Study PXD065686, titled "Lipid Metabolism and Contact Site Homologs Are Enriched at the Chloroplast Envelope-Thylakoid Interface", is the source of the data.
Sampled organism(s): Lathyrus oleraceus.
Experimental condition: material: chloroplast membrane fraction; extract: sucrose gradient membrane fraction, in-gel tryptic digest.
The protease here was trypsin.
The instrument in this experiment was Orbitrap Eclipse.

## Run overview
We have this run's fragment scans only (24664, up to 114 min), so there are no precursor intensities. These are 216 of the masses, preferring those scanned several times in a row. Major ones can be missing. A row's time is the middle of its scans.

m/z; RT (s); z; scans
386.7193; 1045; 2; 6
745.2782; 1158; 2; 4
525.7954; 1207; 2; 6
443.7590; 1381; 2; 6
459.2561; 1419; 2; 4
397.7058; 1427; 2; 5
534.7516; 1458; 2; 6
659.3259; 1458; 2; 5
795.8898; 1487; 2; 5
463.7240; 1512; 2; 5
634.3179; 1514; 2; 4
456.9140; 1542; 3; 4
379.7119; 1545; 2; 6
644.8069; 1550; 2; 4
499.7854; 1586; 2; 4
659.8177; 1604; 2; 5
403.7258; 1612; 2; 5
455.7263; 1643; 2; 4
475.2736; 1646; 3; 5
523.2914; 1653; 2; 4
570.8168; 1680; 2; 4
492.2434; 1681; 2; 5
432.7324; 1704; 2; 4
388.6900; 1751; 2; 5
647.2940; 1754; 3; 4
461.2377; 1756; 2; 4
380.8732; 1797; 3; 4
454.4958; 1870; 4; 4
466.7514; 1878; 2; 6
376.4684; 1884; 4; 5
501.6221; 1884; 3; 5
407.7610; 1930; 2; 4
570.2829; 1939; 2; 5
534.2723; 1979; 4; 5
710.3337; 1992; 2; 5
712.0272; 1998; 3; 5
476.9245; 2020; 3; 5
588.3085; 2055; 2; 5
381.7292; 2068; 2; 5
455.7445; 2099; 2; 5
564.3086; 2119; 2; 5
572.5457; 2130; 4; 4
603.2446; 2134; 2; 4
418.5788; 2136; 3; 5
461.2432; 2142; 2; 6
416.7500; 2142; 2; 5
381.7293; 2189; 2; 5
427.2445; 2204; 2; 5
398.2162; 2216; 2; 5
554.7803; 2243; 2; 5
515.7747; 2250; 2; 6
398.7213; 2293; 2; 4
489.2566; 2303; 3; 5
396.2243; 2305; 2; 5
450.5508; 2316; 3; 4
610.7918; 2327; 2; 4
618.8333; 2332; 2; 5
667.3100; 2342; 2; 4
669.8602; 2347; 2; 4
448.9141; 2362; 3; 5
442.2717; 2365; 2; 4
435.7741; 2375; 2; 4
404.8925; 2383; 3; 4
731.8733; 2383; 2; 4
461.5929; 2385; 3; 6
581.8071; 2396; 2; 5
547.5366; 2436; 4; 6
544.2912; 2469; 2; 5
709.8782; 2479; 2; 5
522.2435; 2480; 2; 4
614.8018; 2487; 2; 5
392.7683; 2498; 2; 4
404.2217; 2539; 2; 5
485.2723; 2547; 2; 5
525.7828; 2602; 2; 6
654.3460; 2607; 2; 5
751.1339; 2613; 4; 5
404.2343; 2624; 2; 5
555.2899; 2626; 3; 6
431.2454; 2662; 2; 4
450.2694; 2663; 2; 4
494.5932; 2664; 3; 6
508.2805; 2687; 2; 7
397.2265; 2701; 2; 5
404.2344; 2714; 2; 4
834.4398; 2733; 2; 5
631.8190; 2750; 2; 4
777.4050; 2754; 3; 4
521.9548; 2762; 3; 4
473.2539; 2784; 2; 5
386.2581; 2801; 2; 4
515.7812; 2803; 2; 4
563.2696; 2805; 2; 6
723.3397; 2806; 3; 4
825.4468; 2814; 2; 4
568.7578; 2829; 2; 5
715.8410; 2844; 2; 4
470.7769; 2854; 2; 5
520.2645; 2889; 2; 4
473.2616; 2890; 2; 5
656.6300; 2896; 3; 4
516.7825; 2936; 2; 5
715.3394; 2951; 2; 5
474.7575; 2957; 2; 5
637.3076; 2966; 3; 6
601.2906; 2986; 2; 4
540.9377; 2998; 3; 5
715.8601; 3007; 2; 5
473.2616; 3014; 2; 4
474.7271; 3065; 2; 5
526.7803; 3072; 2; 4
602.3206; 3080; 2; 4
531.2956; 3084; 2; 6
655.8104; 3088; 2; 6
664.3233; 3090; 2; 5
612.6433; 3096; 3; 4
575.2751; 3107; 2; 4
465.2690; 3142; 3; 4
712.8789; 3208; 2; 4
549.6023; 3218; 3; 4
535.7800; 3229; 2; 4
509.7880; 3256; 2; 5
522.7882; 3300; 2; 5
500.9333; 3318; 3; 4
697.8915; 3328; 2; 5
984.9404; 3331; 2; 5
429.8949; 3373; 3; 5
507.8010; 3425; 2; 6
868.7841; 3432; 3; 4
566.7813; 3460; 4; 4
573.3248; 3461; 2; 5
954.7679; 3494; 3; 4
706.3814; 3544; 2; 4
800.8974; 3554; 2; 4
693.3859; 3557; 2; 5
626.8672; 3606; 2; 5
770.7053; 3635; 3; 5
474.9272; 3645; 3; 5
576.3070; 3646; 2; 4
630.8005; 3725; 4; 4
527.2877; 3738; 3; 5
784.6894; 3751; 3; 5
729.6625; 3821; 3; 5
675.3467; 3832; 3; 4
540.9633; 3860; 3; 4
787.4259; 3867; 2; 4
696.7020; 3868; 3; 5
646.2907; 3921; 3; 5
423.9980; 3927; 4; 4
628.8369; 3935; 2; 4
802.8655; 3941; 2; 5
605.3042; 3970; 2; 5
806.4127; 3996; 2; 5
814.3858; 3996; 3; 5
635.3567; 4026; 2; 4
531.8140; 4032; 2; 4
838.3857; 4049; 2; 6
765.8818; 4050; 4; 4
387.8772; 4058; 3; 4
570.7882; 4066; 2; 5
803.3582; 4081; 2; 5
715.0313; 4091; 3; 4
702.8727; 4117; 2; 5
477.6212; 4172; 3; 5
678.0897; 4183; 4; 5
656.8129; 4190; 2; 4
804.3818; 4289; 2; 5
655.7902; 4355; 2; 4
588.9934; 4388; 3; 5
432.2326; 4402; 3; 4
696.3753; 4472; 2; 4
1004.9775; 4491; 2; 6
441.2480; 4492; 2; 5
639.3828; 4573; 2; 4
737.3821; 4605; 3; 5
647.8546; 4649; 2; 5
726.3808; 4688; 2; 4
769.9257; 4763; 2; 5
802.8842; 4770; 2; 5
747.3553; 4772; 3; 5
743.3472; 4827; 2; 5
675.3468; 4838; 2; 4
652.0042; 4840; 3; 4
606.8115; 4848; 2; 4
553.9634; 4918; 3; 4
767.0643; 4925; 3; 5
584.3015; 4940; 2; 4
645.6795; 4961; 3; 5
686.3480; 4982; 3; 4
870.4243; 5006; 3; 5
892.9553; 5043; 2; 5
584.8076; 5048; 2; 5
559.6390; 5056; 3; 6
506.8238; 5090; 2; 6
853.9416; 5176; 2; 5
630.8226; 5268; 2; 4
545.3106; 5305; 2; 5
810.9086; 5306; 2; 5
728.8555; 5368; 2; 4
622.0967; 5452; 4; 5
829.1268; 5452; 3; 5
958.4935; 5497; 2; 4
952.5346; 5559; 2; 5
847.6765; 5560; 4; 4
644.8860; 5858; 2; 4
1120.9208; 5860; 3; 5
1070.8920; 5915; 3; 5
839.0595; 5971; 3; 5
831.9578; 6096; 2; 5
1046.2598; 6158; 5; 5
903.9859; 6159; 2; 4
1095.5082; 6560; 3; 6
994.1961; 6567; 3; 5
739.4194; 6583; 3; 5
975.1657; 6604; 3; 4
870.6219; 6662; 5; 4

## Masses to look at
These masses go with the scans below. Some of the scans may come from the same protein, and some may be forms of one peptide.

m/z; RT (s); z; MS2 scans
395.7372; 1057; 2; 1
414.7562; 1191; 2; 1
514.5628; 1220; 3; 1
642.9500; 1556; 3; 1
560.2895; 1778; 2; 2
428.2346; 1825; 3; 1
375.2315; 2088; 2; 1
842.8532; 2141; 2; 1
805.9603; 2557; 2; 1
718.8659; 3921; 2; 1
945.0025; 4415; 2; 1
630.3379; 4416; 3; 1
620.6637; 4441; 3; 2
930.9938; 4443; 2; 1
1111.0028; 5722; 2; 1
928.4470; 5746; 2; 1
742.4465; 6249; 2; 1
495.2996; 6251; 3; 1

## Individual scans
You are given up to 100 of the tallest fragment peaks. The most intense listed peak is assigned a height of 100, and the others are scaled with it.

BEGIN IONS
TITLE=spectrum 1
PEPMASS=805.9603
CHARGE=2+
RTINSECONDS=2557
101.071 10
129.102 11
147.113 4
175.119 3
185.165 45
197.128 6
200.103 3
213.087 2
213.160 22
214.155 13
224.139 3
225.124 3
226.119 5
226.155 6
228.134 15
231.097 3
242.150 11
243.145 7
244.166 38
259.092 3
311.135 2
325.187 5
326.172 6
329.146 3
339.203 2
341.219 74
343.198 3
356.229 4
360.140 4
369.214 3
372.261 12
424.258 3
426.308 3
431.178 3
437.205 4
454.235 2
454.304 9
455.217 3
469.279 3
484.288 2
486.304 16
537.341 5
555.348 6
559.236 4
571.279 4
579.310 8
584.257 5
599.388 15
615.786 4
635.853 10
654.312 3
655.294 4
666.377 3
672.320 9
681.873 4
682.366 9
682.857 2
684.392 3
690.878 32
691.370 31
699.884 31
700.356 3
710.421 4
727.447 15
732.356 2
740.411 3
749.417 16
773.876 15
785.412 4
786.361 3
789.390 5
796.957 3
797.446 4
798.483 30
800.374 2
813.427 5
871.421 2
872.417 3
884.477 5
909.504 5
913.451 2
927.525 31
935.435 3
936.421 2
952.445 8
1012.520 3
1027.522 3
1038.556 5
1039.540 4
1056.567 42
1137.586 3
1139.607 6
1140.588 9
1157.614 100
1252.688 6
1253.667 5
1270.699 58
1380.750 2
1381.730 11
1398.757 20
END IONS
Top hit: IVQLTEEAQLNKPK 0.99
From: Cadmium/zinc-transporting ATPase hma1 (KIW84_042571, A0A9D4XBI5)
Labelled peaks: 147.113 = y1, 244.166 = y2, 372.261 = y3, 486.304 = y4, 599.388 = y5, 727.447 = y6, 798.483 = y7, 927.525 = y8, 1056.567 = y9, 1157.614 = y10, 579.310 = y10^2, 1270.699 = y11, 635.853 = y11^2, 1398.757 = y12, 699.884 = y12^2, 749.417 = y13^2, 213.160 = b2, 341.219 = b3, 454.304 = b4, 555.348 = b5, 684.392 = b6, 813.427 = b7, 884.477 = b8, 129.102 = y1-18, 226.155 = y2-18, 469.279 = y4-17, 710.421 = y6-17, 1038.556 = y9-18, 1039.540 = y9-17, 1139.607 = y10-18, 1140.588 = y10-17, 1252.688 = y11-18, 1253.667 = y11-17, 1380.750 = y12-18, 1381.730 = y12-17, 690.878 = y12-18^2, 691.370 = y12-17^2, 740.411 = y13-18^2, 537.341 = b5-18, 666.377 = b6-18, 185.165 = a2, 426.308 = a4, 796.957 = precursor-18^2, 797.446 = precursor-17^2, 200.103 = internal-AQ, 213.087 = internal-TE-18, 214.155 = internal-QL-28, 228.134 = internal-VQ, 231.097 = internal-TE, 242.150 = internal-QL, 243.145 = internal-NK, 259.092 = internal-EE, 311.135 = internal-EAQ-18, 325.187 = internal-QLT-18, 329.146 = internal-EAQ, 343.198 = internal-QLT, 356.229 = internal-LNK, 360.140 = internal-TEE, 431.178 = internal-TEEA, 484.288 = internal-QLNK, 101.071 = immonium Q

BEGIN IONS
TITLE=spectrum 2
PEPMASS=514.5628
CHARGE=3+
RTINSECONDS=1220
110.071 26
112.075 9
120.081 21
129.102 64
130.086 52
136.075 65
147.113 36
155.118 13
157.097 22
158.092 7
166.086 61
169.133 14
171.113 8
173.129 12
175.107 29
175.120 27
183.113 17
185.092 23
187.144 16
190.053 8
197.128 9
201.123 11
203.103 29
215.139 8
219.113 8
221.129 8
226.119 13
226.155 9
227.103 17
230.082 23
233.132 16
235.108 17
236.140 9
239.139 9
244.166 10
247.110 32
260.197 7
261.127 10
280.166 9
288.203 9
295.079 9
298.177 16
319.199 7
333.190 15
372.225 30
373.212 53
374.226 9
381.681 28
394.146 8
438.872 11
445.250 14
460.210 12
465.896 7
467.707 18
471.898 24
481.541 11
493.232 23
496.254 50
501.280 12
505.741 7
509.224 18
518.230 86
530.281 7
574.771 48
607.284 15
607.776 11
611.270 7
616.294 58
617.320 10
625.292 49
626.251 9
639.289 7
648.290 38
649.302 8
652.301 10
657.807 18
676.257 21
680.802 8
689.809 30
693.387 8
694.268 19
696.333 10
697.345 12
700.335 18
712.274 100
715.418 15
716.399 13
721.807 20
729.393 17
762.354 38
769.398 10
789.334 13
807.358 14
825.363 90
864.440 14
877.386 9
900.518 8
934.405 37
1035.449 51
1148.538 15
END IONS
Top hit: VM[+15.9949]M[+15.9949]LTGDHEYSAR 0.99
From: Cadmium/zinc-transporting ATPase hma1 (KIW84_042571, A0A9D4XBI5)
Labelled peaks: 175.120 = y1, 333.190 = y3, 496.254 = y4, 625.292 = y5, 762.354 = y6, 381.681 = y6^2, 877.386 = y7, 934.405 = y8, 467.707 = y8^2, 1035.449 = y9, 518.230 = y9^2, 1148.538 = y10, 574.771 = y10^2, 648.290 = y11^2, 721.807 = y12^2, 481.541 = y12^3, 247.110 = b2, 394.146 = b3, 158.092 = y1-17, 607.284 = y5-18, 509.224 = y9-18^2, 616.294 = y11-64^2, 639.289 = y11-18^2, 689.809 = y12-64^2, 183.113 = b2-64, 493.232 = precursor-64^3, 110.071 = immonium H, 136.075 = immonium Y

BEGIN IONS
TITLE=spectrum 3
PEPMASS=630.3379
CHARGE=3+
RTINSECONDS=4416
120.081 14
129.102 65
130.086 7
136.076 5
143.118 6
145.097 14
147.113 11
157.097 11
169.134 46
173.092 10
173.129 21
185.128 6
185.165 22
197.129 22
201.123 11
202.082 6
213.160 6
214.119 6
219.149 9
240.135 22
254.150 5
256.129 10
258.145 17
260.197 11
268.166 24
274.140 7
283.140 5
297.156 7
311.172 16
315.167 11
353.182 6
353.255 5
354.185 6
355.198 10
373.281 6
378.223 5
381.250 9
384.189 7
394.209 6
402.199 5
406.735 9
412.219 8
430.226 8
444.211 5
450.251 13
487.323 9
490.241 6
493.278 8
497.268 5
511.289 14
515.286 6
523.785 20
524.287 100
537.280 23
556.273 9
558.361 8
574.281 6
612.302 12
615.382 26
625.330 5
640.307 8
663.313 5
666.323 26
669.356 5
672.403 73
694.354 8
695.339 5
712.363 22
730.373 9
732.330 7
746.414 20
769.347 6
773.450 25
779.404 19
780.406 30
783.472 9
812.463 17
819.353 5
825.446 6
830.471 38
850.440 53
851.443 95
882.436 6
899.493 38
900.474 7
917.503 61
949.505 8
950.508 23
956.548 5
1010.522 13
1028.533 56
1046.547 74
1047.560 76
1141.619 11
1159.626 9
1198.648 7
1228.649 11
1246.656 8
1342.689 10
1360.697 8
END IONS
Top hit: GVTATVNSIESGTGGANLLK 0.99
From: Cadmium/zinc-transporting ATPase hma1 (KIW84_042571, A0A9D4XBI5)
Labelled peaks: 147.113 = y1, 260.197 = y2, 373.281 = y3, 487.323 = y4, 558.361 = y5, 615.382 = y6, 672.403 = y7, 773.450 = y8, 830.471 = y9, 917.503 = y10, 1046.547 = y11, 1159.626 = y12, 1246.656 = y13, 1360.697 = y14, 157.097 = b2, 258.145 = b3, 430.226 = b5, 730.373 = b8, 130.086 = y1-17, 378.223 = y8-18^2, 812.463 = y9-18, 406.735 = y9-18^2, 899.493 = y10-18, 900.474 = y10-17, 450.251 = y10-18^2, 1028.533 = y11-18, 1141.619 = y12-18, 1228.649 = y13-18, 1342.689 = y14-18, 240.135 = b3-18, 311.172 = b4-18, 412.219 = b5-18, 511.289 = b6-18, 625.330 = b7-18, 712.363 = b8-18, 825.446 = b9-18, 129.102 = a2, 145.097 = internal-TA-28, 173.092 = internal-TA, 173.129 = internal-VT-28, 201.123 = internal-VT, 202.082 = internal-NS, 214.119 = internal-VN, 256.129 = internal-TAT-18, 274.140 = internal-TAT, 297.156 = internal-TVN-18, 315.167 = internal-TVN, 402.199 = internal-TVNS, 444.211 = internal-NSIE
Likely interfering peptide: LVPVALEGSAFR, charge 2, m/z 629.86; its peaks: 213.160 = b2, 537.280 = y5, 666.323 = y6, 779.404 = y7, 850.440 = y8, 949.505 = y9

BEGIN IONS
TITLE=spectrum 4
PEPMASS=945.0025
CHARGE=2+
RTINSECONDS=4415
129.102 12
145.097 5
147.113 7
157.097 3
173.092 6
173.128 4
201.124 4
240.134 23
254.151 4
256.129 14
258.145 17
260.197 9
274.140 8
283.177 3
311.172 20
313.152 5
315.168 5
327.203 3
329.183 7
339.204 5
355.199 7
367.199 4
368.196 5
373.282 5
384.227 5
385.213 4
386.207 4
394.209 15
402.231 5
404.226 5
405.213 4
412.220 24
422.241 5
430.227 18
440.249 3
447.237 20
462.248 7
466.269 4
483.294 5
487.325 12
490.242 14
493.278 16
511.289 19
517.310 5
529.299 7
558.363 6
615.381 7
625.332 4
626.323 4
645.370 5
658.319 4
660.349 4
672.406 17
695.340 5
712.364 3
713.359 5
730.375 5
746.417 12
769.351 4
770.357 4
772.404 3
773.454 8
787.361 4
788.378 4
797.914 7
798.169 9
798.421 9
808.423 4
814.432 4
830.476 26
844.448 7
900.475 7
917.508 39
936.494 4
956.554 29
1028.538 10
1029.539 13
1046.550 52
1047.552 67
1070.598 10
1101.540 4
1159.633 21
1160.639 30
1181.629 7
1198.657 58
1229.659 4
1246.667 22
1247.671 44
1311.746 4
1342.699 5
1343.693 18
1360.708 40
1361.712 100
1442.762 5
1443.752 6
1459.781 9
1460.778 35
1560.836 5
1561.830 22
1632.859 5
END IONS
The same neutral mass as scan 3, in a different charge state and at about the same time. Shared peaks include that scan's y7, y8, y9, y10, y11, y12, y13 and y14.
Top hit: GVTATVNSIESGTGGANLLK 0.99
From: Cadmium/zinc-transporting ATPase hma1 (KIW84_042571, A0A9D4XBI5)
Labelled peaks: 147.113 = y1, 260.197 = y2, 373.282 = y3, 487.325 = y4, 558.363 = y5, 615.381 = y6, 672.406 = y7, 773.454 = y8, 830.476 = y9, 917.508 = y10, 1046.550 = y11, 1159.633 = y12, 1246.667 = y13, 1360.708 = y14, 1459.781 = y15, 1560.836 = y16, 157.097 = b2, 258.145 = b3, 329.183 = b4, 430.227 = b5, 529.299 = b6, 730.375 = b8, 900.475 = y10-17, 1028.538 = y11-18, 1342.699 = y14-18, 1343.693 = y14-17, 1442.762 = y15-17, 772.404 = y16-17^2, 240.134 = b3-18, 311.172 = b4-18, 412.220 = b5-18, 511.289 = b6-18, 625.332 = b7-18, 712.364 = b8-18, 129.102 = a2, 936.494 = precursor-17^2, 145.097 = internal-TA-28, 173.092 = internal-TA, 173.128 = internal-VT-28, 201.124 = internal-VT, 256.129 = internal-TAT-18, 274.140 = internal-TAT, 315.168 = internal-TVN, 386.207 = internal-ATVN, 1047.552 = y11 13C, 1160.639 = y12 13C

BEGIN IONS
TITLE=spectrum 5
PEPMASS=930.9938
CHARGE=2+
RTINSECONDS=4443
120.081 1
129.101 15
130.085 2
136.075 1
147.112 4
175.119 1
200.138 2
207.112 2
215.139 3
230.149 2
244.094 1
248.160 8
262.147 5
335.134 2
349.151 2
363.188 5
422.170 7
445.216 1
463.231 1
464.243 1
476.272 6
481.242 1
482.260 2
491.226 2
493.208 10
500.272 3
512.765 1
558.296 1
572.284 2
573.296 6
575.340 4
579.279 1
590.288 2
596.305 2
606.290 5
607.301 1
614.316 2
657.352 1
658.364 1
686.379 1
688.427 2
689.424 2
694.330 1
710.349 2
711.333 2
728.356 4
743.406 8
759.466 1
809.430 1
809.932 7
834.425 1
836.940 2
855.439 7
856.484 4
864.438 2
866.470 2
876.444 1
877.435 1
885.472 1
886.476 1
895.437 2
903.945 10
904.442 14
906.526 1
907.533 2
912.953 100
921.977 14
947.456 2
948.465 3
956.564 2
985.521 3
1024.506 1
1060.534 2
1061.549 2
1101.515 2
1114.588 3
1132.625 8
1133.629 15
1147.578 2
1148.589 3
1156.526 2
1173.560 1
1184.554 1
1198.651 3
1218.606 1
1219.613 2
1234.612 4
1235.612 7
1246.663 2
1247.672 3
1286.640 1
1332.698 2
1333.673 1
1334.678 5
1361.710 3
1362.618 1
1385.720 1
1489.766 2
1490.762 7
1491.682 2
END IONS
Top hit: ELKENNPEFALVLDTK picked at isotope +1 0.99
From: Cadmium/zinc-transporting ATPase hma1 (KIW84_042571, A0A9D4XBI5)
Labelled peaks: 147.112 = y1, 248.160 = y2, 363.188 = y3, 476.272 = y4, 575.340 = y5, 688.427 = y6, 759.466 = y7, 906.526 = y8, 1132.625 = y10, 1246.663 = y11, 1489.766 = y13, 809.430 = y14^2, 500.272 = b4, 614.316 = b5, 728.356 = b6, 1101.515 = b9, 129.101 = y1-18, 130.085 = y1-17, 230.149 = y2-18, 558.296 = y10-17^2, 482.260 = b4-18, 596.305 = b5-18, 710.349 = b6-18, 711.333 = b6-17, 215.139 = a2, 921.977 = precursor-17^2, 120.081 = immonium F, 689.424 = y6 13C, 809.932 = y14^2 13C, 907.533 = y8 13C, 1133.629 = y10 13C, 1247.672 = y11 13C, 1490.762 = y13 13C

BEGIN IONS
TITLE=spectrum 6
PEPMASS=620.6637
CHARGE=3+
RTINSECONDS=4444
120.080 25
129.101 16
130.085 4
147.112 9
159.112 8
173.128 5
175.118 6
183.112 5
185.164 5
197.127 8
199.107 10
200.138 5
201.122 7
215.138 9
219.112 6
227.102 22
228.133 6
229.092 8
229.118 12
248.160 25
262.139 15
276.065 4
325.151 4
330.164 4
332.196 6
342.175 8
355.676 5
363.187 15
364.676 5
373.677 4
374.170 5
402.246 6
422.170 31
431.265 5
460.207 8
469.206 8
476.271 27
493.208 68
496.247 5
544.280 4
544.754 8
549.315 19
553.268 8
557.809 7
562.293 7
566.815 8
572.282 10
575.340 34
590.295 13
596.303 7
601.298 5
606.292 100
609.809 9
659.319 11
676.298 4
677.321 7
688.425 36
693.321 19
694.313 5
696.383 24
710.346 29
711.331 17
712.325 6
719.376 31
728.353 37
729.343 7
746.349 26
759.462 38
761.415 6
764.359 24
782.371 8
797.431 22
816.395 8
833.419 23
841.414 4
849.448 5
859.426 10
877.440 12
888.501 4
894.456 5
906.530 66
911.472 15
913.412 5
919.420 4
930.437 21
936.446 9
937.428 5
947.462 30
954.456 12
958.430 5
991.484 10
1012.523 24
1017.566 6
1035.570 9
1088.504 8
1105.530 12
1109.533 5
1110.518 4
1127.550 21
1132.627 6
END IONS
Top hit: ELKENNPEFALVLDTK 0.99
From: Cadmium/zinc-transporting ATPase hma1 (KIW84_042571, A0A9D4XBI5)
Labelled peaks: 147.112 = y1, 248.160 = y2, 363.187 = y3, 476.271 = y4, 575.340 = y5, 688.425 = y6, 759.462 = y7, 906.530 = y8, 1035.570 = y9, 1132.627 = y10, 566.815 = y10^2, 728.353 = b6, 364.676 = b6^2, 954.456 = b8, 129.101 = y1-18, 130.085 = y1-17, 1017.566 = y9-18, 557.809 = y10-18^2, 596.303 = b5-18, 710.346 = b6-18, 711.331 = b6-17, 355.676 = b6-18^2, 936.446 = b8-18, 937.428 = b8-17, 215.138 = a2, 332.196 = internal-FAL, 374.170 = internal-PEF, 431.265 = internal-FALV, 120.080 = immonium F
Likely interfering peptide: IDTNTFFQVR, charge 2, m/z 620.82; its peaks: 175.118 = y1, 229.118 = b2, 330.164 = b3, 402.246 = y3, 549.315 = y4, 696.383 = y5, 797.431 = y6, 911.472 = y7, 1012.523 = y8, 1127.550 = y9

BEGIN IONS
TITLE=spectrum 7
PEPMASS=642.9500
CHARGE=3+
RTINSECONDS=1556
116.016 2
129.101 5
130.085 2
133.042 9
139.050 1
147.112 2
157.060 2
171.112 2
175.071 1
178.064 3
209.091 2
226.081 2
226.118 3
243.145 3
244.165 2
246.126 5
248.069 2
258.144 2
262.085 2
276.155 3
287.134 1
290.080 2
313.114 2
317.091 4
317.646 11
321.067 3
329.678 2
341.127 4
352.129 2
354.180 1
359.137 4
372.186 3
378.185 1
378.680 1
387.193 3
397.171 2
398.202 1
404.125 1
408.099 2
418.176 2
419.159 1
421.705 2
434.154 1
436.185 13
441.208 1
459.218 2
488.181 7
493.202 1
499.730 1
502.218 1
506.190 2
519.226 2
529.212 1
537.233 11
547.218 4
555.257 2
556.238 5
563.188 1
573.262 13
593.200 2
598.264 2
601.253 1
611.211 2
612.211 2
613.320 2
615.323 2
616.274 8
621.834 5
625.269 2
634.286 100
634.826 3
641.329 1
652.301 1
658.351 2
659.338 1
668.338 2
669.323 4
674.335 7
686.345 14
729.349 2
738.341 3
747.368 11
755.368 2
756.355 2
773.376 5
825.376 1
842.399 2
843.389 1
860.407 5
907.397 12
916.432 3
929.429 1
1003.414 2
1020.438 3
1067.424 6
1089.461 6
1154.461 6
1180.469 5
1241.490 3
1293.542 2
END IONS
Top hit: NKESNISSC[+57.0215]C[+57.0215]IPTC[+57.0215]EK 0.99
From: Cadmium/zinc-transporting ATPase hma1 (KIW84_042571, A0A9D4XBI5)
Labelled peaks: 147.112 = y1, 276.155 = y2, 436.185 = y3, 537.233 = y4, 634.286 = y5, 317.646 = y5^2, 747.368 = y6, 907.397 = y7, 1067.424 = y8, 1154.461 = y9, 1241.490 = y10, 243.145 = b2, 372.186 = b3, 459.218 = b4, 573.262 = b5, 287.134 = b5^2, 686.345 = b6, 773.376 = b7, 387.193 = b7^2, 860.407 = b8, 1020.438 = b9, 1180.469 = b10, 1293.542 = b11, 129.101 = y1-18, 130.085 = y1-17, 258.144 = y2-18, 418.176 = y3-18, 419.159 = y3-17, 519.226 = y4-18, 616.274 = y5-18, 226.118 = b2-17, 354.180 = b3-18, 441.208 = b4-18, 556.238 = b5-17, 668.338 = b6-18, 669.323 = b6-17, 755.368 = b7-18, 756.355 = b7-17, 378.185 = b7-18^2, 378.680 = b7-17^2, 842.399 = b8-18, 843.389 = b8-17, 421.705 = b8-18^2, 1003.414 = b9-17, 658.351 = a6, 157.060 = internal-SS-18, 175.071 = internal-SS, 248.069 = internal-SC[+57.0215], 262.085 = internal-TC[+57.0215], 290.080 = internal-C[+57.0215]E, 321.067 = internal-C[+57.0215]C[+57.0215], 341.127 = internal-PTC[+57.0215]-18, 359.137 = internal-PTC[+57.0215], 408.099 = internal-SC[+57.0215]C[+57.0215], 434.154 = internal-C[+57.0215]C[+57.0215]I, 488.181 = internal-PTC[+57.0215]E, 133.042 = immonium C(cam)

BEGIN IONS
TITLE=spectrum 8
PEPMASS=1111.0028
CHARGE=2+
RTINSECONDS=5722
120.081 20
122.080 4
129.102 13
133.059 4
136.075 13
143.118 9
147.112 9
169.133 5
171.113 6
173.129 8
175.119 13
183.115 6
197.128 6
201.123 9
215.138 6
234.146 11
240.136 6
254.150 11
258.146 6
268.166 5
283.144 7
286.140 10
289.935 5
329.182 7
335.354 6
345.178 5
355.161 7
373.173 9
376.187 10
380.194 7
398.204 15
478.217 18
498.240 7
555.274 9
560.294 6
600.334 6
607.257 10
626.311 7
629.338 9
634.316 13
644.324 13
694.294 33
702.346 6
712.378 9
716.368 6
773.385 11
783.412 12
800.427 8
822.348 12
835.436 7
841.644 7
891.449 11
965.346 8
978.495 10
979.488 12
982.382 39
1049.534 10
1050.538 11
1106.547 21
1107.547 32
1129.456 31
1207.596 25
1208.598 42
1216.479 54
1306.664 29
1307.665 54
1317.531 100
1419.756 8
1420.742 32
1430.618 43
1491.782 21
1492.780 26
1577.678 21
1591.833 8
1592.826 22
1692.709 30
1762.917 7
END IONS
Top hit: ASLGSIDFITSFC[+57.0215]QSEDESK 0.99
From: Cadmium/zinc-transporting ATPase hma1 (KIW84_042571, A0A9D4XBI5)
Labelled peaks: 147.112 = y1, 234.146 = y2, 478.217 = y4, 607.257 = y5, 694.294 = y6, 822.348 = y7, 982.382 = y8, 1129.456 = y9, 1216.479 = y10, 1317.531 = y11, 1430.618 = y12, 1577.678 = y13, 1692.709 = y14, 329.182 = b4, 644.324 = b7, 129.102 = y1-18, 345.178 = y3-18, 965.346 = y8-17, 254.150 = b3-18, 398.204 = b5-18, 626.311 = b7-18, 773.385 = b8-18, 143.118 = internal-LG-28, 171.113 = internal-LG, 173.129 = internal-SL-28, 183.115 = internal-SL-18, 197.128 = internal-IT-18, 201.123 = internal-SL, 215.138 = internal-IT, 240.136 = internal-SLG-18, 258.146 = internal-SLG, 373.173 = internal-GSID, 376.187 = internal-IDF, 120.081 = immonium F

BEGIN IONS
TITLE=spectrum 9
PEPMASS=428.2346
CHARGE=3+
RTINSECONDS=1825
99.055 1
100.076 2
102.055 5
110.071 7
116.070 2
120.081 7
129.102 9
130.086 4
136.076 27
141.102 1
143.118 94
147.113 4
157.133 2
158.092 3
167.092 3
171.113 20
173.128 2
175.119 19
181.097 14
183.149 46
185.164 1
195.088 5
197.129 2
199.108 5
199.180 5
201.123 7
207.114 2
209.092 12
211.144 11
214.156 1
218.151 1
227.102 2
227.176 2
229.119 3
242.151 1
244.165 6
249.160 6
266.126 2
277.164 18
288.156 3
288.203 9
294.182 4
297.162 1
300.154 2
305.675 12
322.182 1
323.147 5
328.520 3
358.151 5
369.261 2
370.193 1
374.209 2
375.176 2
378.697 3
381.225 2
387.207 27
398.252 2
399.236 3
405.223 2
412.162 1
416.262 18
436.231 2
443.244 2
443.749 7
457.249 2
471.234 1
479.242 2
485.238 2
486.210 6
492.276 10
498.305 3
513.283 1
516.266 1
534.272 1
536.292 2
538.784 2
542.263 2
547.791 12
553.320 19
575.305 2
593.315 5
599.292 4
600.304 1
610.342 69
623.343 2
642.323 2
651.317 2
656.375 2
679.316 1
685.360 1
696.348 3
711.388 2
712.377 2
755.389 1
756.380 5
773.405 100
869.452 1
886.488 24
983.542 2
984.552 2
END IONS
Top hit: AVEPIYGHQIR 0.99
From: Cadmium/zinc-transporting ATPase hma1 (KIW84_042571, A0A9D4XBI5)
Labelled peaks: 175.119 = y1, 288.203 = y2, 416.262 = y3, 553.320 = y4, 277.164 = y4^2, 610.342 = y5, 305.675 = y5^2, 773.405 = y6, 387.207 = y6^2, 886.488 = y7, 443.749 = y7^2, 983.542 = y8, 492.276 = y8^2, 328.520 = y8^3, 171.113 = b2, 300.154 = b3, 158.092 = y1-17, 398.252 = y3-18, 399.236 = y3-17, 536.292 = y4-17, 593.315 = y5-17, 297.162 = y5-17^2, 756.380 = y6-17, 378.697 = y6-17^2, 547.791 = y9-18^2, 143.118 = a2, 167.092 = internal-GH-28, 183.149 = internal-PI-28, 195.088 = internal-GH, 199.108 = internal-EP-28, 201.123 = internal-VE-28, 209.092 = internal-EP-18, 211.144 = internal-PI, 214.156 = internal-QI-28, 227.102 = internal-EP, 229.119 = internal-VE, 242.151 = internal-QI, 266.126 = internal-HQ, 323.147 = internal-GHQ, 358.151 = internal-YGH, 374.209 = internal-PIY, 436.231 = internal-GHQI, 471.234 = internal-IYGH, 486.210 = internal-YGHQ, 696.348 = internal-PIYGHQ, 102.055 = immonium E, 110.071 = immonium H, 136.076 = immonium Y, 984.552 = y8 13C

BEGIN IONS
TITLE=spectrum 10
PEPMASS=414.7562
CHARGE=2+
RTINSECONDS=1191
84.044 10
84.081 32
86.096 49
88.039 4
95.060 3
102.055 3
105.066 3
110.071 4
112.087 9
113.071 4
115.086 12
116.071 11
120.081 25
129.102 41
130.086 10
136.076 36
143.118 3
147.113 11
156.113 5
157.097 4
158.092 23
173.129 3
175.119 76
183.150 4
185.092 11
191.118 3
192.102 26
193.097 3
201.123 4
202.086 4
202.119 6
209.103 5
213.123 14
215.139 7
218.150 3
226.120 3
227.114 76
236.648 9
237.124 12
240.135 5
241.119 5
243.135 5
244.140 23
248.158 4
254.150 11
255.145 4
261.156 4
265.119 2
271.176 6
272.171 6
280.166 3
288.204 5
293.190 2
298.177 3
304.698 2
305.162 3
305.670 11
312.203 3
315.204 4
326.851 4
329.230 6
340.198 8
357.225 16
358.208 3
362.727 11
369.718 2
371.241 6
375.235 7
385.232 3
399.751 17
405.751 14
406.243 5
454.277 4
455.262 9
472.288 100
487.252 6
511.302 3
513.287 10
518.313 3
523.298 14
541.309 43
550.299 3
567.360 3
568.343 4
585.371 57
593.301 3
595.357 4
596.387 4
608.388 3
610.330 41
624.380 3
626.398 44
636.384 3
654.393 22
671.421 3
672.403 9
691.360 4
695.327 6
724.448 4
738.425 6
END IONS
Top hit: SRLPSLR 0.99
From: Cadmium/zinc-transporting ATPase hma1 (KIW84_042571, A0A9D4XBI5)
Labelled peaks: 175.119 = y1, 288.204 = y2, 375.235 = y3, 472.288 = y4, 236.648 = y4^2, 585.371 = y5, 293.190 = y5^2, 371.241 = y6^2, 244.140 = b2, 357.225 = b3, 454.277 = b4, 541.309 = b5, 654.393 = b6, 158.092 = y1-17, 271.176 = y2-17, 358.208 = y3-17, 455.262 = y4-17, 567.360 = y5-18, 568.343 = y5-17, 724.448 = y6-17, 362.727 = y6-17^2, 227.114 = b2-17, 340.198 = b3-17, 523.298 = b5-18, 636.384 = b6-18, 329.230 = a3, 626.398 = a6, 405.751 = precursor-18^2, 406.243 = precursor-17^2, 157.097 = internal-PS-28, 173.129 = internal-SL-28, 185.092 = internal-PS, 201.123 = internal-SL, 280.166 = internal-LPS-18, 298.177 = internal-LPS, 86.096 = immonium L/I, 112.087 = immonium R-17

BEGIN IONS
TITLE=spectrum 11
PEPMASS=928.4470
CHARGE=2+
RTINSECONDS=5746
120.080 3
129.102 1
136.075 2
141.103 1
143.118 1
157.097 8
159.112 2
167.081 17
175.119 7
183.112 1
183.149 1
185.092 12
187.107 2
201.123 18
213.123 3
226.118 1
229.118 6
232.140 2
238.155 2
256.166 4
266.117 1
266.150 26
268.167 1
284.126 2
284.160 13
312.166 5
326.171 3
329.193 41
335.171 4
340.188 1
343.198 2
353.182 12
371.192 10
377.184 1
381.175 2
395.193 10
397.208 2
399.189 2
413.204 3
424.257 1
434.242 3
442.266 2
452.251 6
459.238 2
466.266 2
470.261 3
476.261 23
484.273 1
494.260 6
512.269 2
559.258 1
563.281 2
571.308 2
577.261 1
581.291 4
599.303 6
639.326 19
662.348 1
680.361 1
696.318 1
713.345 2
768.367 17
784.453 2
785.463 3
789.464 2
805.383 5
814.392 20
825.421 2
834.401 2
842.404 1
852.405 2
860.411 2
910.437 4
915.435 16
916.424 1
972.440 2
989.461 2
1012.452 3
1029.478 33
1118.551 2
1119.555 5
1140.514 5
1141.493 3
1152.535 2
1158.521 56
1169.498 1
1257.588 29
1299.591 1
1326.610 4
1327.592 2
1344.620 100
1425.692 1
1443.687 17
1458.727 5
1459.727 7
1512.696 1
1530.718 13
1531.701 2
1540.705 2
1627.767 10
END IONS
Top hit: DLPSVSVENFEYFPGR 0.99
From: Cadmium/zinc-transporting ATPase hma1 (KIW84_042571, A0A9D4XBI5)
Labelled peaks: 175.119 = y1, 232.140 = y2, 329.193 = y3, 476.261 = y4, 639.326 = y5, 768.367 = y6, 915.435 = y7, 1029.478 = y8, 1158.521 = y9, 1257.588 = y10, 1344.620 = y11, 1443.687 = y12, 1530.718 = y13, 1627.767 = y14, 814.392 = y14^2, 229.118 = b2, 326.171 = b3, 413.204 = b4, 512.269 = b5, 599.303 = b6, 312.166 = y3-17, 459.238 = y4-17, 1012.452 = y8-17, 1140.514 = y9-18, 1141.493 = y9-17, 1326.610 = y11-18, 1327.592 = y11-17, 713.345 = y12-18^2, 805.383 = y14-18^2, 395.193 = b4-18, 494.260 = b5-18, 581.291 = b6-18, 680.361 = b7-18, 201.123 = a2, 484.273 = a5, 571.308 = a6, 157.097 = internal-PS-28, 159.112 = internal-SV-28, 167.081 = internal-PS-18, 185.092 = internal-PS, 187.107 = internal-SV, 266.150 = internal-PSV-18, 284.160 = internal-PSV, 371.192 = internal-PSVS, 470.261 = internal-PSVSV, 120.080 = immonium F, 136.075 = immonium Y

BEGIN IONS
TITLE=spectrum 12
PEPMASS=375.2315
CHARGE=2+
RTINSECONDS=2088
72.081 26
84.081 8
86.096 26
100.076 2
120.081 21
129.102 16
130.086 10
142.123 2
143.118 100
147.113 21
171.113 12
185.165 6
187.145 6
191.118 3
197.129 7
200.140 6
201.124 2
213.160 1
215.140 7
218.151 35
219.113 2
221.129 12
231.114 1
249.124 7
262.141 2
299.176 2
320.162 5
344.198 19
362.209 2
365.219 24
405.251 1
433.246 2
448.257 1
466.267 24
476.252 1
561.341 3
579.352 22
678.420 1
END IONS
Top hit: AVITFAK 0.99
From: Cadmium/zinc-transporting ATPase hma1 (KIW84_042571, A0A9D4XBI5)
Labelled peaks: 147.113 = y1, 218.151 = y2, 365.219 = y3, 466.267 = y4, 579.352 = y5, 678.420 = y6, 171.113 = b2, 129.102 = y1-18, 130.086 = y1-17, 200.140 = y2-18, 201.124 = y2-17, 448.257 = y4-18, 561.341 = y5-18, 143.118 = a2, 185.165 = internal-VI-28, 187.145 = internal-IT-28, 191.118 = internal-FA-28, 197.129 = internal-IT-18, 213.160 = internal-VI, 215.140 = internal-IT, 219.113 = internal-FA, 221.129 = internal-TF-28, 231.114 = internal-TF-18, 249.124 = internal-TF, 320.162 = internal-TFA, 344.198 = internal-ITF-18, 362.209 = internal-ITF, 433.246 = internal-ITFA, 72.081 = immonium V, 84.081 = immonium K-17, 86.096 = immonium L/I, 120.081 = immonium F

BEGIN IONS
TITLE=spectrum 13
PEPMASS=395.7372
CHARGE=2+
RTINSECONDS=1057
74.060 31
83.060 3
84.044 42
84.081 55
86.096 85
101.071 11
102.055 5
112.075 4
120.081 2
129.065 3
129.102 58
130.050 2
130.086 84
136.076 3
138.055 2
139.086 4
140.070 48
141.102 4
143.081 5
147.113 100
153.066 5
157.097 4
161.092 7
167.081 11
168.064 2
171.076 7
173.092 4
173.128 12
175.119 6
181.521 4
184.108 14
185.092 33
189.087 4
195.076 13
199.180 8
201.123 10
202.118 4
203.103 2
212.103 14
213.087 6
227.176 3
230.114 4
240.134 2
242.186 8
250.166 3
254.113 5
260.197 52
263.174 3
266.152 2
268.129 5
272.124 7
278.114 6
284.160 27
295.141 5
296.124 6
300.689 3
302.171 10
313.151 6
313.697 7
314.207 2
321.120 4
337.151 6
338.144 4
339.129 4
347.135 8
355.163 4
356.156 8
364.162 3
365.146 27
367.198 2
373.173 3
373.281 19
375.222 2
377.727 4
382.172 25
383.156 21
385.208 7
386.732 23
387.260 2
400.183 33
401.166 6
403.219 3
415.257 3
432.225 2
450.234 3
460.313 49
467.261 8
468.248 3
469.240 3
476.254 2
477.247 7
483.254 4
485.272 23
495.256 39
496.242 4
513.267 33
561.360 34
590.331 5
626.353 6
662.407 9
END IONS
Top hit: QTTSLIK 0.99
From: Cadmium/zinc-transporting ATPase hma1 (KIW84_042571, A0A9D4XBI5)
Labelled peaks: 147.113 = y1, 260.197 = y2, 373.281 = y3, 460.313 = y4, 561.360 = y5, 662.407 = y6, 230.114 = b2, 129.102 = y1-18, 130.086 = y1-17, 242.186 = y2-18, 212.103 = b2-18, 213.087 = b2-17, 313.151 = b3-18, 400.183 = b4-18, 401.166 = b4-17, 513.267 = b5-18, 626.353 = b6-18, 101.071 = a1, 202.118 = a2, 386.732 = precursor-18^2, 161.092 = internal-TS-28, 171.076 = internal-TS-18, 173.128 = internal-SL-28, 185.092 = internal-TT-18, 189.087 = internal-TS, 199.180 = internal-LI-28, 201.123 = internal-SL, 203.103 = internal-TT, 227.176 = internal-LI, 284.160 = internal-TSL-18, 302.171 = internal-TSL, 314.207 = internal-SLI, 403.219 = internal-TTSL, 415.257 = internal-TSLI, 74.060 = immonium T, 84.044 = immonium Q-17, 84.081 = immonium K-17, 86.096 = immonium L/I

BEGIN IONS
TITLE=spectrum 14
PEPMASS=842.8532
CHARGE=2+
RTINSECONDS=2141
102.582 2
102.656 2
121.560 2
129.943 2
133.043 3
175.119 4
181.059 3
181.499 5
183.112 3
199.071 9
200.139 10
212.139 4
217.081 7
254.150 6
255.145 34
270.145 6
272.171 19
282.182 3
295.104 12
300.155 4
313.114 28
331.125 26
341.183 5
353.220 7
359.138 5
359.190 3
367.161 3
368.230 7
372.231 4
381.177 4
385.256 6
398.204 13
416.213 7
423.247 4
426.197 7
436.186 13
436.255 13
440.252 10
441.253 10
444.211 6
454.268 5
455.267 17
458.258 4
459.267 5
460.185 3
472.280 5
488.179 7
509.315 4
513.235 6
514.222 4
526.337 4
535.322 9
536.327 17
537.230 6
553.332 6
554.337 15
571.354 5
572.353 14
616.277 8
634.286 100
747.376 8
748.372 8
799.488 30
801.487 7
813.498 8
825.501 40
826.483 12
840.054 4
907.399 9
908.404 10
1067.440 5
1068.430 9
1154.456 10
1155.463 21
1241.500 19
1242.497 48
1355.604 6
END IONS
Compared with scan 7, the neutral mass is about 242.14 Da lighter. Recurring here: scan 7's y3, y4, y5, y6, y7, y8, y9 and y10. Shifted by that mass: that scan's b4 to 217.081 (b2 here), b5 to 331.125 (b3 here), b6 to 444.211 (b4 here).
Top hit: ESNISSC[+57.0215]C[+57.0215]IPTC[+57.0215]EK 0.99
From: Cadmium/zinc-transporting ATPase hma1 (KIW84_042571, A0A9D4XBI5)
Labelled peaks: 436.186 = y3, 537.230 = y4, 634.286 = y5, 747.376 = y6, 907.399 = y7, 1067.440 = y8, 1154.456 = y9, 1241.500 = y10, 217.081 = b2, 331.125 = b3, 444.211 = b4, 616.277 = y5-18, 199.071 = b2-18, 313.114 = b3-18, 426.197 = b4-18, 513.235 = b5-18, 514.222 = b5-17, 416.213 = a4, 359.138 = internal-PTC[+57.0215], 488.179 = internal-PTC[+57.0215]E, 133.043 = immonium C(cam), 908.404 = y7 13C

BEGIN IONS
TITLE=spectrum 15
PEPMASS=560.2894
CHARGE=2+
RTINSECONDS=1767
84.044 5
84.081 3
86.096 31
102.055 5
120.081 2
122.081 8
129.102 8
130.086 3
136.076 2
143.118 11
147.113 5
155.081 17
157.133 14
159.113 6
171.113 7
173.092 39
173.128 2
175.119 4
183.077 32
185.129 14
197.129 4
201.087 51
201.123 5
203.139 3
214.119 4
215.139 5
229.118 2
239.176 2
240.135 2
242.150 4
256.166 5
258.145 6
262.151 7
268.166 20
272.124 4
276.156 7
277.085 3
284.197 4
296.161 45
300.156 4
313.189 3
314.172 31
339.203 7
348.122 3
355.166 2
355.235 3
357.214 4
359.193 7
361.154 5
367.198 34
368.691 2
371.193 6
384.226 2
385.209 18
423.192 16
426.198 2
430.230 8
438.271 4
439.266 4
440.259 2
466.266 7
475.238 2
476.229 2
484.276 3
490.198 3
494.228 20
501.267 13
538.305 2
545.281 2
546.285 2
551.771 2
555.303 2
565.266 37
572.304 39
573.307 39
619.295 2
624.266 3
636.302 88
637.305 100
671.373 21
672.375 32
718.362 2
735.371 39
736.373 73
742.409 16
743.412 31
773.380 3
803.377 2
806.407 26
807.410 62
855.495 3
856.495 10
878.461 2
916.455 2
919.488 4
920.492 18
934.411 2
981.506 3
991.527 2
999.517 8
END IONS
Top hit: EALAVAAAM[+15.9949]EK 0.99
From: Cadmium/zinc-transporting ATPase hma1 (KIW84_042571, A0A9D4XBI5)
Labelled peaks: 147.113 = y1, 276.156 = y2, 423.192 = y3, 494.228 = y4, 565.266 = y5, 636.302 = y6, 735.371 = y7, 806.407 = y8, 919.488 = y9, 201.087 = b2, 314.172 = b3, 385.209 = b4, 484.276 = b5, 129.102 = y1-18, 130.086 = y1-17, 258.145 = y2-18, 359.193 = y3-64, 430.230 = y4-64, 501.267 = y5-64, 572.304 = y6-64, 671.373 = y7-64, 742.409 = y8-64, 855.495 = y9-64, 183.077 = b2-18, 296.161 = b3-18, 367.198 = b4-18, 466.266 = b5-18, 102.055 = a1, 173.092 = a2, 357.214 = a4, 551.771 = precursor-17^2, 143.118 = internal-AV-28, 157.133 = internal-AL-28, 171.113 = internal-AV, 185.129 = internal-AL, 214.119 = internal-AAA, 242.150 = internal-AVA, 256.166 = internal-ALA, 277.085 = internal-M[+15.9949]E, 284.197 = internal-LAV, 313.189 = internal-AVAA, 348.122 = internal-AM[+15.9949]E, 355.235 = internal-ALAV, 361.154 = internal-AAAM[+15.9949], 84.044 = immonium E-18, 84.081 = immonium K-17, 86.096 = immonium L/I

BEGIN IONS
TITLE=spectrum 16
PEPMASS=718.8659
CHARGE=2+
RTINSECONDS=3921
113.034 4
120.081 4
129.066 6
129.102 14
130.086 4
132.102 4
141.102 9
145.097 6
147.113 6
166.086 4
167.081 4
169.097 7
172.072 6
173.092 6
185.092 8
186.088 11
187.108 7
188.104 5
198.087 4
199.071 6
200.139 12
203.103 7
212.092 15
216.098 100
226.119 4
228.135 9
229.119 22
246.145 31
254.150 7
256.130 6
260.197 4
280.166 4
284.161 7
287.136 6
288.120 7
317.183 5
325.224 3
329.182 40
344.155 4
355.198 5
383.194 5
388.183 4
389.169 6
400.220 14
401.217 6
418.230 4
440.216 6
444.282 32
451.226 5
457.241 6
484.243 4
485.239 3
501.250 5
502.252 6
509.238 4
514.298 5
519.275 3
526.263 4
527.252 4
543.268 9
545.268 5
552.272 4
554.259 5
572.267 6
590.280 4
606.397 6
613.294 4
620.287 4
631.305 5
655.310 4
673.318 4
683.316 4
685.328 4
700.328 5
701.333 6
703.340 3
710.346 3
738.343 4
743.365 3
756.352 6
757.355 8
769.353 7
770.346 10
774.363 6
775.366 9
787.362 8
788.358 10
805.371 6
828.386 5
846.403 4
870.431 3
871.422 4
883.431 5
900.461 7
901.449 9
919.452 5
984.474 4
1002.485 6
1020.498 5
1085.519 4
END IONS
Top hit: TNIAGSSSSITTANL 0.99
From: Cadmium/zinc-transporting ATPase hma1 (KIW84_042571, A0A9D4XBI5)
Labelled peaks: 132.102 = y1, 246.145 = y2, 317.183 = y3, 418.230 = y4, 519.275 = y5, 216.098 = b2, 329.182 = b3, 400.220 = b4, 457.241 = b5, 631.305 = b7, 805.371 = b9, 228.135 = y2-18, 229.119 = y2-17, 502.252 = y5-17, 198.087 = b2-18, 199.071 = b2-17, 383.194 = b4-17, 440.216 = b5-17, 526.263 = b6-18, 613.294 = b7-18, 700.328 = b8-18, 787.362 = b9-18, 188.104 = a2, 710.346 = precursor-17^2, 129.066 = internal-AG, 145.097 = internal-TA-28, 173.092 = internal-TA, 185.092 = internal-TT-18, 186.088 = internal-AN, 203.103 = internal-TT, 287.136 = internal-TAN, 388.183 = internal-TTAN

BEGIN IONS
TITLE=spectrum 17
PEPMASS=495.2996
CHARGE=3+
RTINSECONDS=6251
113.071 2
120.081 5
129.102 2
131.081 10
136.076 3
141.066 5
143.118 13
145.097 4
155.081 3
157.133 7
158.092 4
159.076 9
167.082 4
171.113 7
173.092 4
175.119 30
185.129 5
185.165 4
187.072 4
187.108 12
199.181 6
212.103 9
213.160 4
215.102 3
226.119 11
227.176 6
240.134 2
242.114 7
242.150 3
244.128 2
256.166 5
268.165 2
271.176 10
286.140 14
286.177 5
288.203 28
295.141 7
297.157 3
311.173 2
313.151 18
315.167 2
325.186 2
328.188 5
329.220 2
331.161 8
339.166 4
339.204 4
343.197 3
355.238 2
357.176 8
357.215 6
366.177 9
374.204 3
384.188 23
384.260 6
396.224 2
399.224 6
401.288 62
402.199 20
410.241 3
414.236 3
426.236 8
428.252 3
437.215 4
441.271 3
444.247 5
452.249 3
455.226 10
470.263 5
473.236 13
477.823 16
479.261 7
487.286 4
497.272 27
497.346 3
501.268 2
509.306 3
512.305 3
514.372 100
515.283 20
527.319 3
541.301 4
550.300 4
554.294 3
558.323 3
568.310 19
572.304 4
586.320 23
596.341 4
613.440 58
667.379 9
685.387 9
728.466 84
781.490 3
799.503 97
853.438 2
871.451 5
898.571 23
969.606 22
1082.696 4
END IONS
Top hit: ASATAIAVADVLLLR 0.99
From: Cadmium/zinc-transporting ATPase hma1 (KIW84_042571, A0A9D4XBI5)
Labelled peaks: 175.119 = y1, 288.203 = y2, 401.288 = y3, 514.372 = y4, 613.440 = y5, 728.466 = y6, 799.503 = y7, 898.571 = y8, 969.606 = y9, 1082.696 = y10, 159.076 = b2, 331.161 = b4, 402.199 = b5, 515.283 = b6, 586.320 = b7, 685.387 = b8, 871.451 = b10, 158.092 = y1-17, 271.176 = y2-17, 384.260 = y3-17, 497.346 = y4-17, 781.490 = y7-18, 141.066 = b2-18, 212.103 = b3-18, 313.151 = b4-18, 384.188 = b5-18, 497.272 = b6-18, 568.310 = b7-18, 667.379 = b8-18, 853.438 = b10-18, 131.081 = a2, 374.204 = a5, 487.286 = a6, 558.323 = a7, 143.118 = internal-AV-28, 145.097 = internal-AT-28, 155.081 = internal-AT-18, 157.133 = internal-AI-28, 171.113 = internal-AV, 173.092 = internal-AT, 185.129 = internal-AI, 185.165 = internal-VL-28, 187.072 = internal-AD, 187.108 = internal-DV-28, 199.181 = internal-LL-28, 213.160 = internal-VL, 215.102 = internal-DV, 226.119 = internal-ATA-18, 227.176 = internal-LL, 242.150 = internal-AVA, 244.128 = internal-ATA, 256.166 = internal-AIA, 268.165 = internal-TAI-18, 286.140 = internal-VAD, 286.177 = internal-TAI, 328.188 = internal-DVL, 357.176 = internal-AVAD, 357.215 = internal-ATAI, 399.224 = internal-ADVL, 441.271 = internal-DVLL

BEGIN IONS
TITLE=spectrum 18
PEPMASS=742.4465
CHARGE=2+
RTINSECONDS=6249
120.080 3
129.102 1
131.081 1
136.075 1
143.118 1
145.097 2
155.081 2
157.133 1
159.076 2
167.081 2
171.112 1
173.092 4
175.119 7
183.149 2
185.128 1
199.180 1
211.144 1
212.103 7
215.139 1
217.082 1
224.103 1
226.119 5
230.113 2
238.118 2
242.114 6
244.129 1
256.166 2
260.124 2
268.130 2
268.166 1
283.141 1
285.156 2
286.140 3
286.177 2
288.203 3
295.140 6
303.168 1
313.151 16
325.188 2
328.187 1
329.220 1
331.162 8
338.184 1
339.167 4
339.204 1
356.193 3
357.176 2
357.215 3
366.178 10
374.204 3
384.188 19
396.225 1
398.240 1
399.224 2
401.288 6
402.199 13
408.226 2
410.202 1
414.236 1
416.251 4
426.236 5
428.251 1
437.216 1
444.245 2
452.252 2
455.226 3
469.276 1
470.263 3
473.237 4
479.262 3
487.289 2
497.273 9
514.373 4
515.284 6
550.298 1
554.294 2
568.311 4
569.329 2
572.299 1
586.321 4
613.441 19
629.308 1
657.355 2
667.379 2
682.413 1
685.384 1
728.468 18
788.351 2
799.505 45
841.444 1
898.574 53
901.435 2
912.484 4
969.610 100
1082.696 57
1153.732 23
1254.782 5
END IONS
The same neutral mass as scan 17, at another charge and at about the same time. Recurring here: scan 17's y3, y4, y5, y6, y7, y8, y9 and y10.
Top hit: ASATAIAVADVLLLR 0.99
From: Cadmium/zinc-transporting ATPase hma1 (KIW84_042571, A0A9D4XBI5)
Labelled peaks: 175.119 = y1, 288.203 = y2, 401.288 = y3, 514.373 = y4, 613.441 = y5, 728.468 = y6, 799.505 = y7, 898.574 = y8, 969.610 = y9, 1082.696 = y10, 1153.732 = y11, 1254.782 = y12, 159.076 = b2, 230.113 = b3, 331.162 = b4, 402.199 = b5, 515.284 = b6, 586.321 = b7, 685.384 = b8, 212.103 = b3-18, 313.151 = b4-18, 384.188 = b5-18, 497.273 = b6-18, 568.311 = b7-18, 667.379 = b8-18, 131.081 = a2, 303.168 = a4, 374.204 = a5, 487.289 = a6, 143.118 = internal-AV-28, 145.097 = internal-AT-28, 155.081 = internal-AT-18, 157.133 = internal-AI-28, 171.112 = internal-AV, 173.092 = internal-AT, 185.128 = internal-AI, 226.119 = internal-ATA-18, 242.114 = internal-SAT-18, 244.129 = internal-ATA, 256.166 = internal-AIA, 260.124 = internal-SAT, 268.166 = internal-TAI-18, 286.140 = internal-VAD, 286.177 = internal-TAI, 328.187 = internal-DVL, 357.176 = internal-AVAD, 357.215 = internal-ATAI, 399.224 = internal-ADVL

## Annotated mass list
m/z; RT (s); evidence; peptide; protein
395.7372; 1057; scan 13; QTTSLIK; Cadmium/zinc-transporting ATPase hma1 (A0A9D4XBI5)
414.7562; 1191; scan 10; SRLPSLR; Cadmium/zinc-transporting ATPase hma1 (A0A9D4XBI5)
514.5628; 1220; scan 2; VM[+15.9949]M[+15.9949]LTGDHEYSAR; Cadmium/zinc-transporting ATPase hma1 (A0A9D4XBI5)
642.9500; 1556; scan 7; NKESNISSC[+57.0215]C[+57.0215]IPTC[+57.0215]EK; Cadmium/zinc-transporting ATPase hma1 (A0A9D4XBI5)
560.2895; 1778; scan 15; EALAVAAAM[+15.9949]EK; Cadmium/zinc-transporting ATPase hma1 (A0A9D4XBI5)
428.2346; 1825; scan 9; AVEPIYGHQIR; Cadmium/zinc-transporting ATPase hma1 (A0A9D4XBI5)
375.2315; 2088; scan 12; AVITFAK; Cadmium/zinc-transporting ATPase hma1 (A0A9D4XBI5)
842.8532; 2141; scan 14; ESNISSC[+57.0215]C[+57.0215]IPTC[+57.0215]EK; Cadmium/zinc-transporting ATPase hma1 (A0A9D4XBI5)
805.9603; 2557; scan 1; IVQLTEEAQLNKPK; Cadmium/zinc-transporting ATPase hma1 (A0A9D4XBI5)
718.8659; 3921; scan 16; TNIAGSSSSITTANL; Cadmium/zinc-transporting ATPase hma1 (A0A9D4XBI5)
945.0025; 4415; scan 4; GVTATVNSIESGTGGANLLK; Cadmium/zinc-transporting ATPase hma1 (A0A9D4XBI5)
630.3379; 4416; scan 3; GVTATVNSIESGTGGANLLK; Cadmium/zinc-transporting ATPase hma1 (A0A9D4XBI5)
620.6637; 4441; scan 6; ELKENNPEFALVLDTK; Cadmium/zinc-transporting ATPase hma1 (A0A9D4XBI5)
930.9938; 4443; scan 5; ELKENNPEFALVLDTK picked at isotope +1; Cadmium/zinc-transporting ATPase hma1 (A0A9D4XBI5)
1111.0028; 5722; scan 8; ASLGSIDFITSFC[+57.0215]QSEDESK; Cadmium/zinc-transporting ATPase hma1 (A0A9D4XBI5)
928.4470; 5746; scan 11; DLPSVSVENFEYFPGR; Cadmium/zinc-transporting ATPase hma1 (A0A9D4XBI5)
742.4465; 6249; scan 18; ASATAIAVADVLLLR; Cadmium/zinc-transporting ATPase hma1 (A0A9D4XBI5)
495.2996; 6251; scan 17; ASATAIAVADVLLLR; Cadmium/zinc-transporting ATPase hma1 (A0A9D4XBI5)

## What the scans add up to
- Scans 1, 2, 3, 4, 5, 6, 7, 8, 9, 10, 11, 12, 13, 14, 15, 16, 17 and 18: 15 peptides of Cadmium/zinc-transporting ATPase hma1 (KIW84_042571, A0A9D4XBI5). These scans cover residues 106-112, 233-248, 342-355, 468-505, 523-578, 632-644, 705-719, 734-740 and 806-827 of its 827 residues.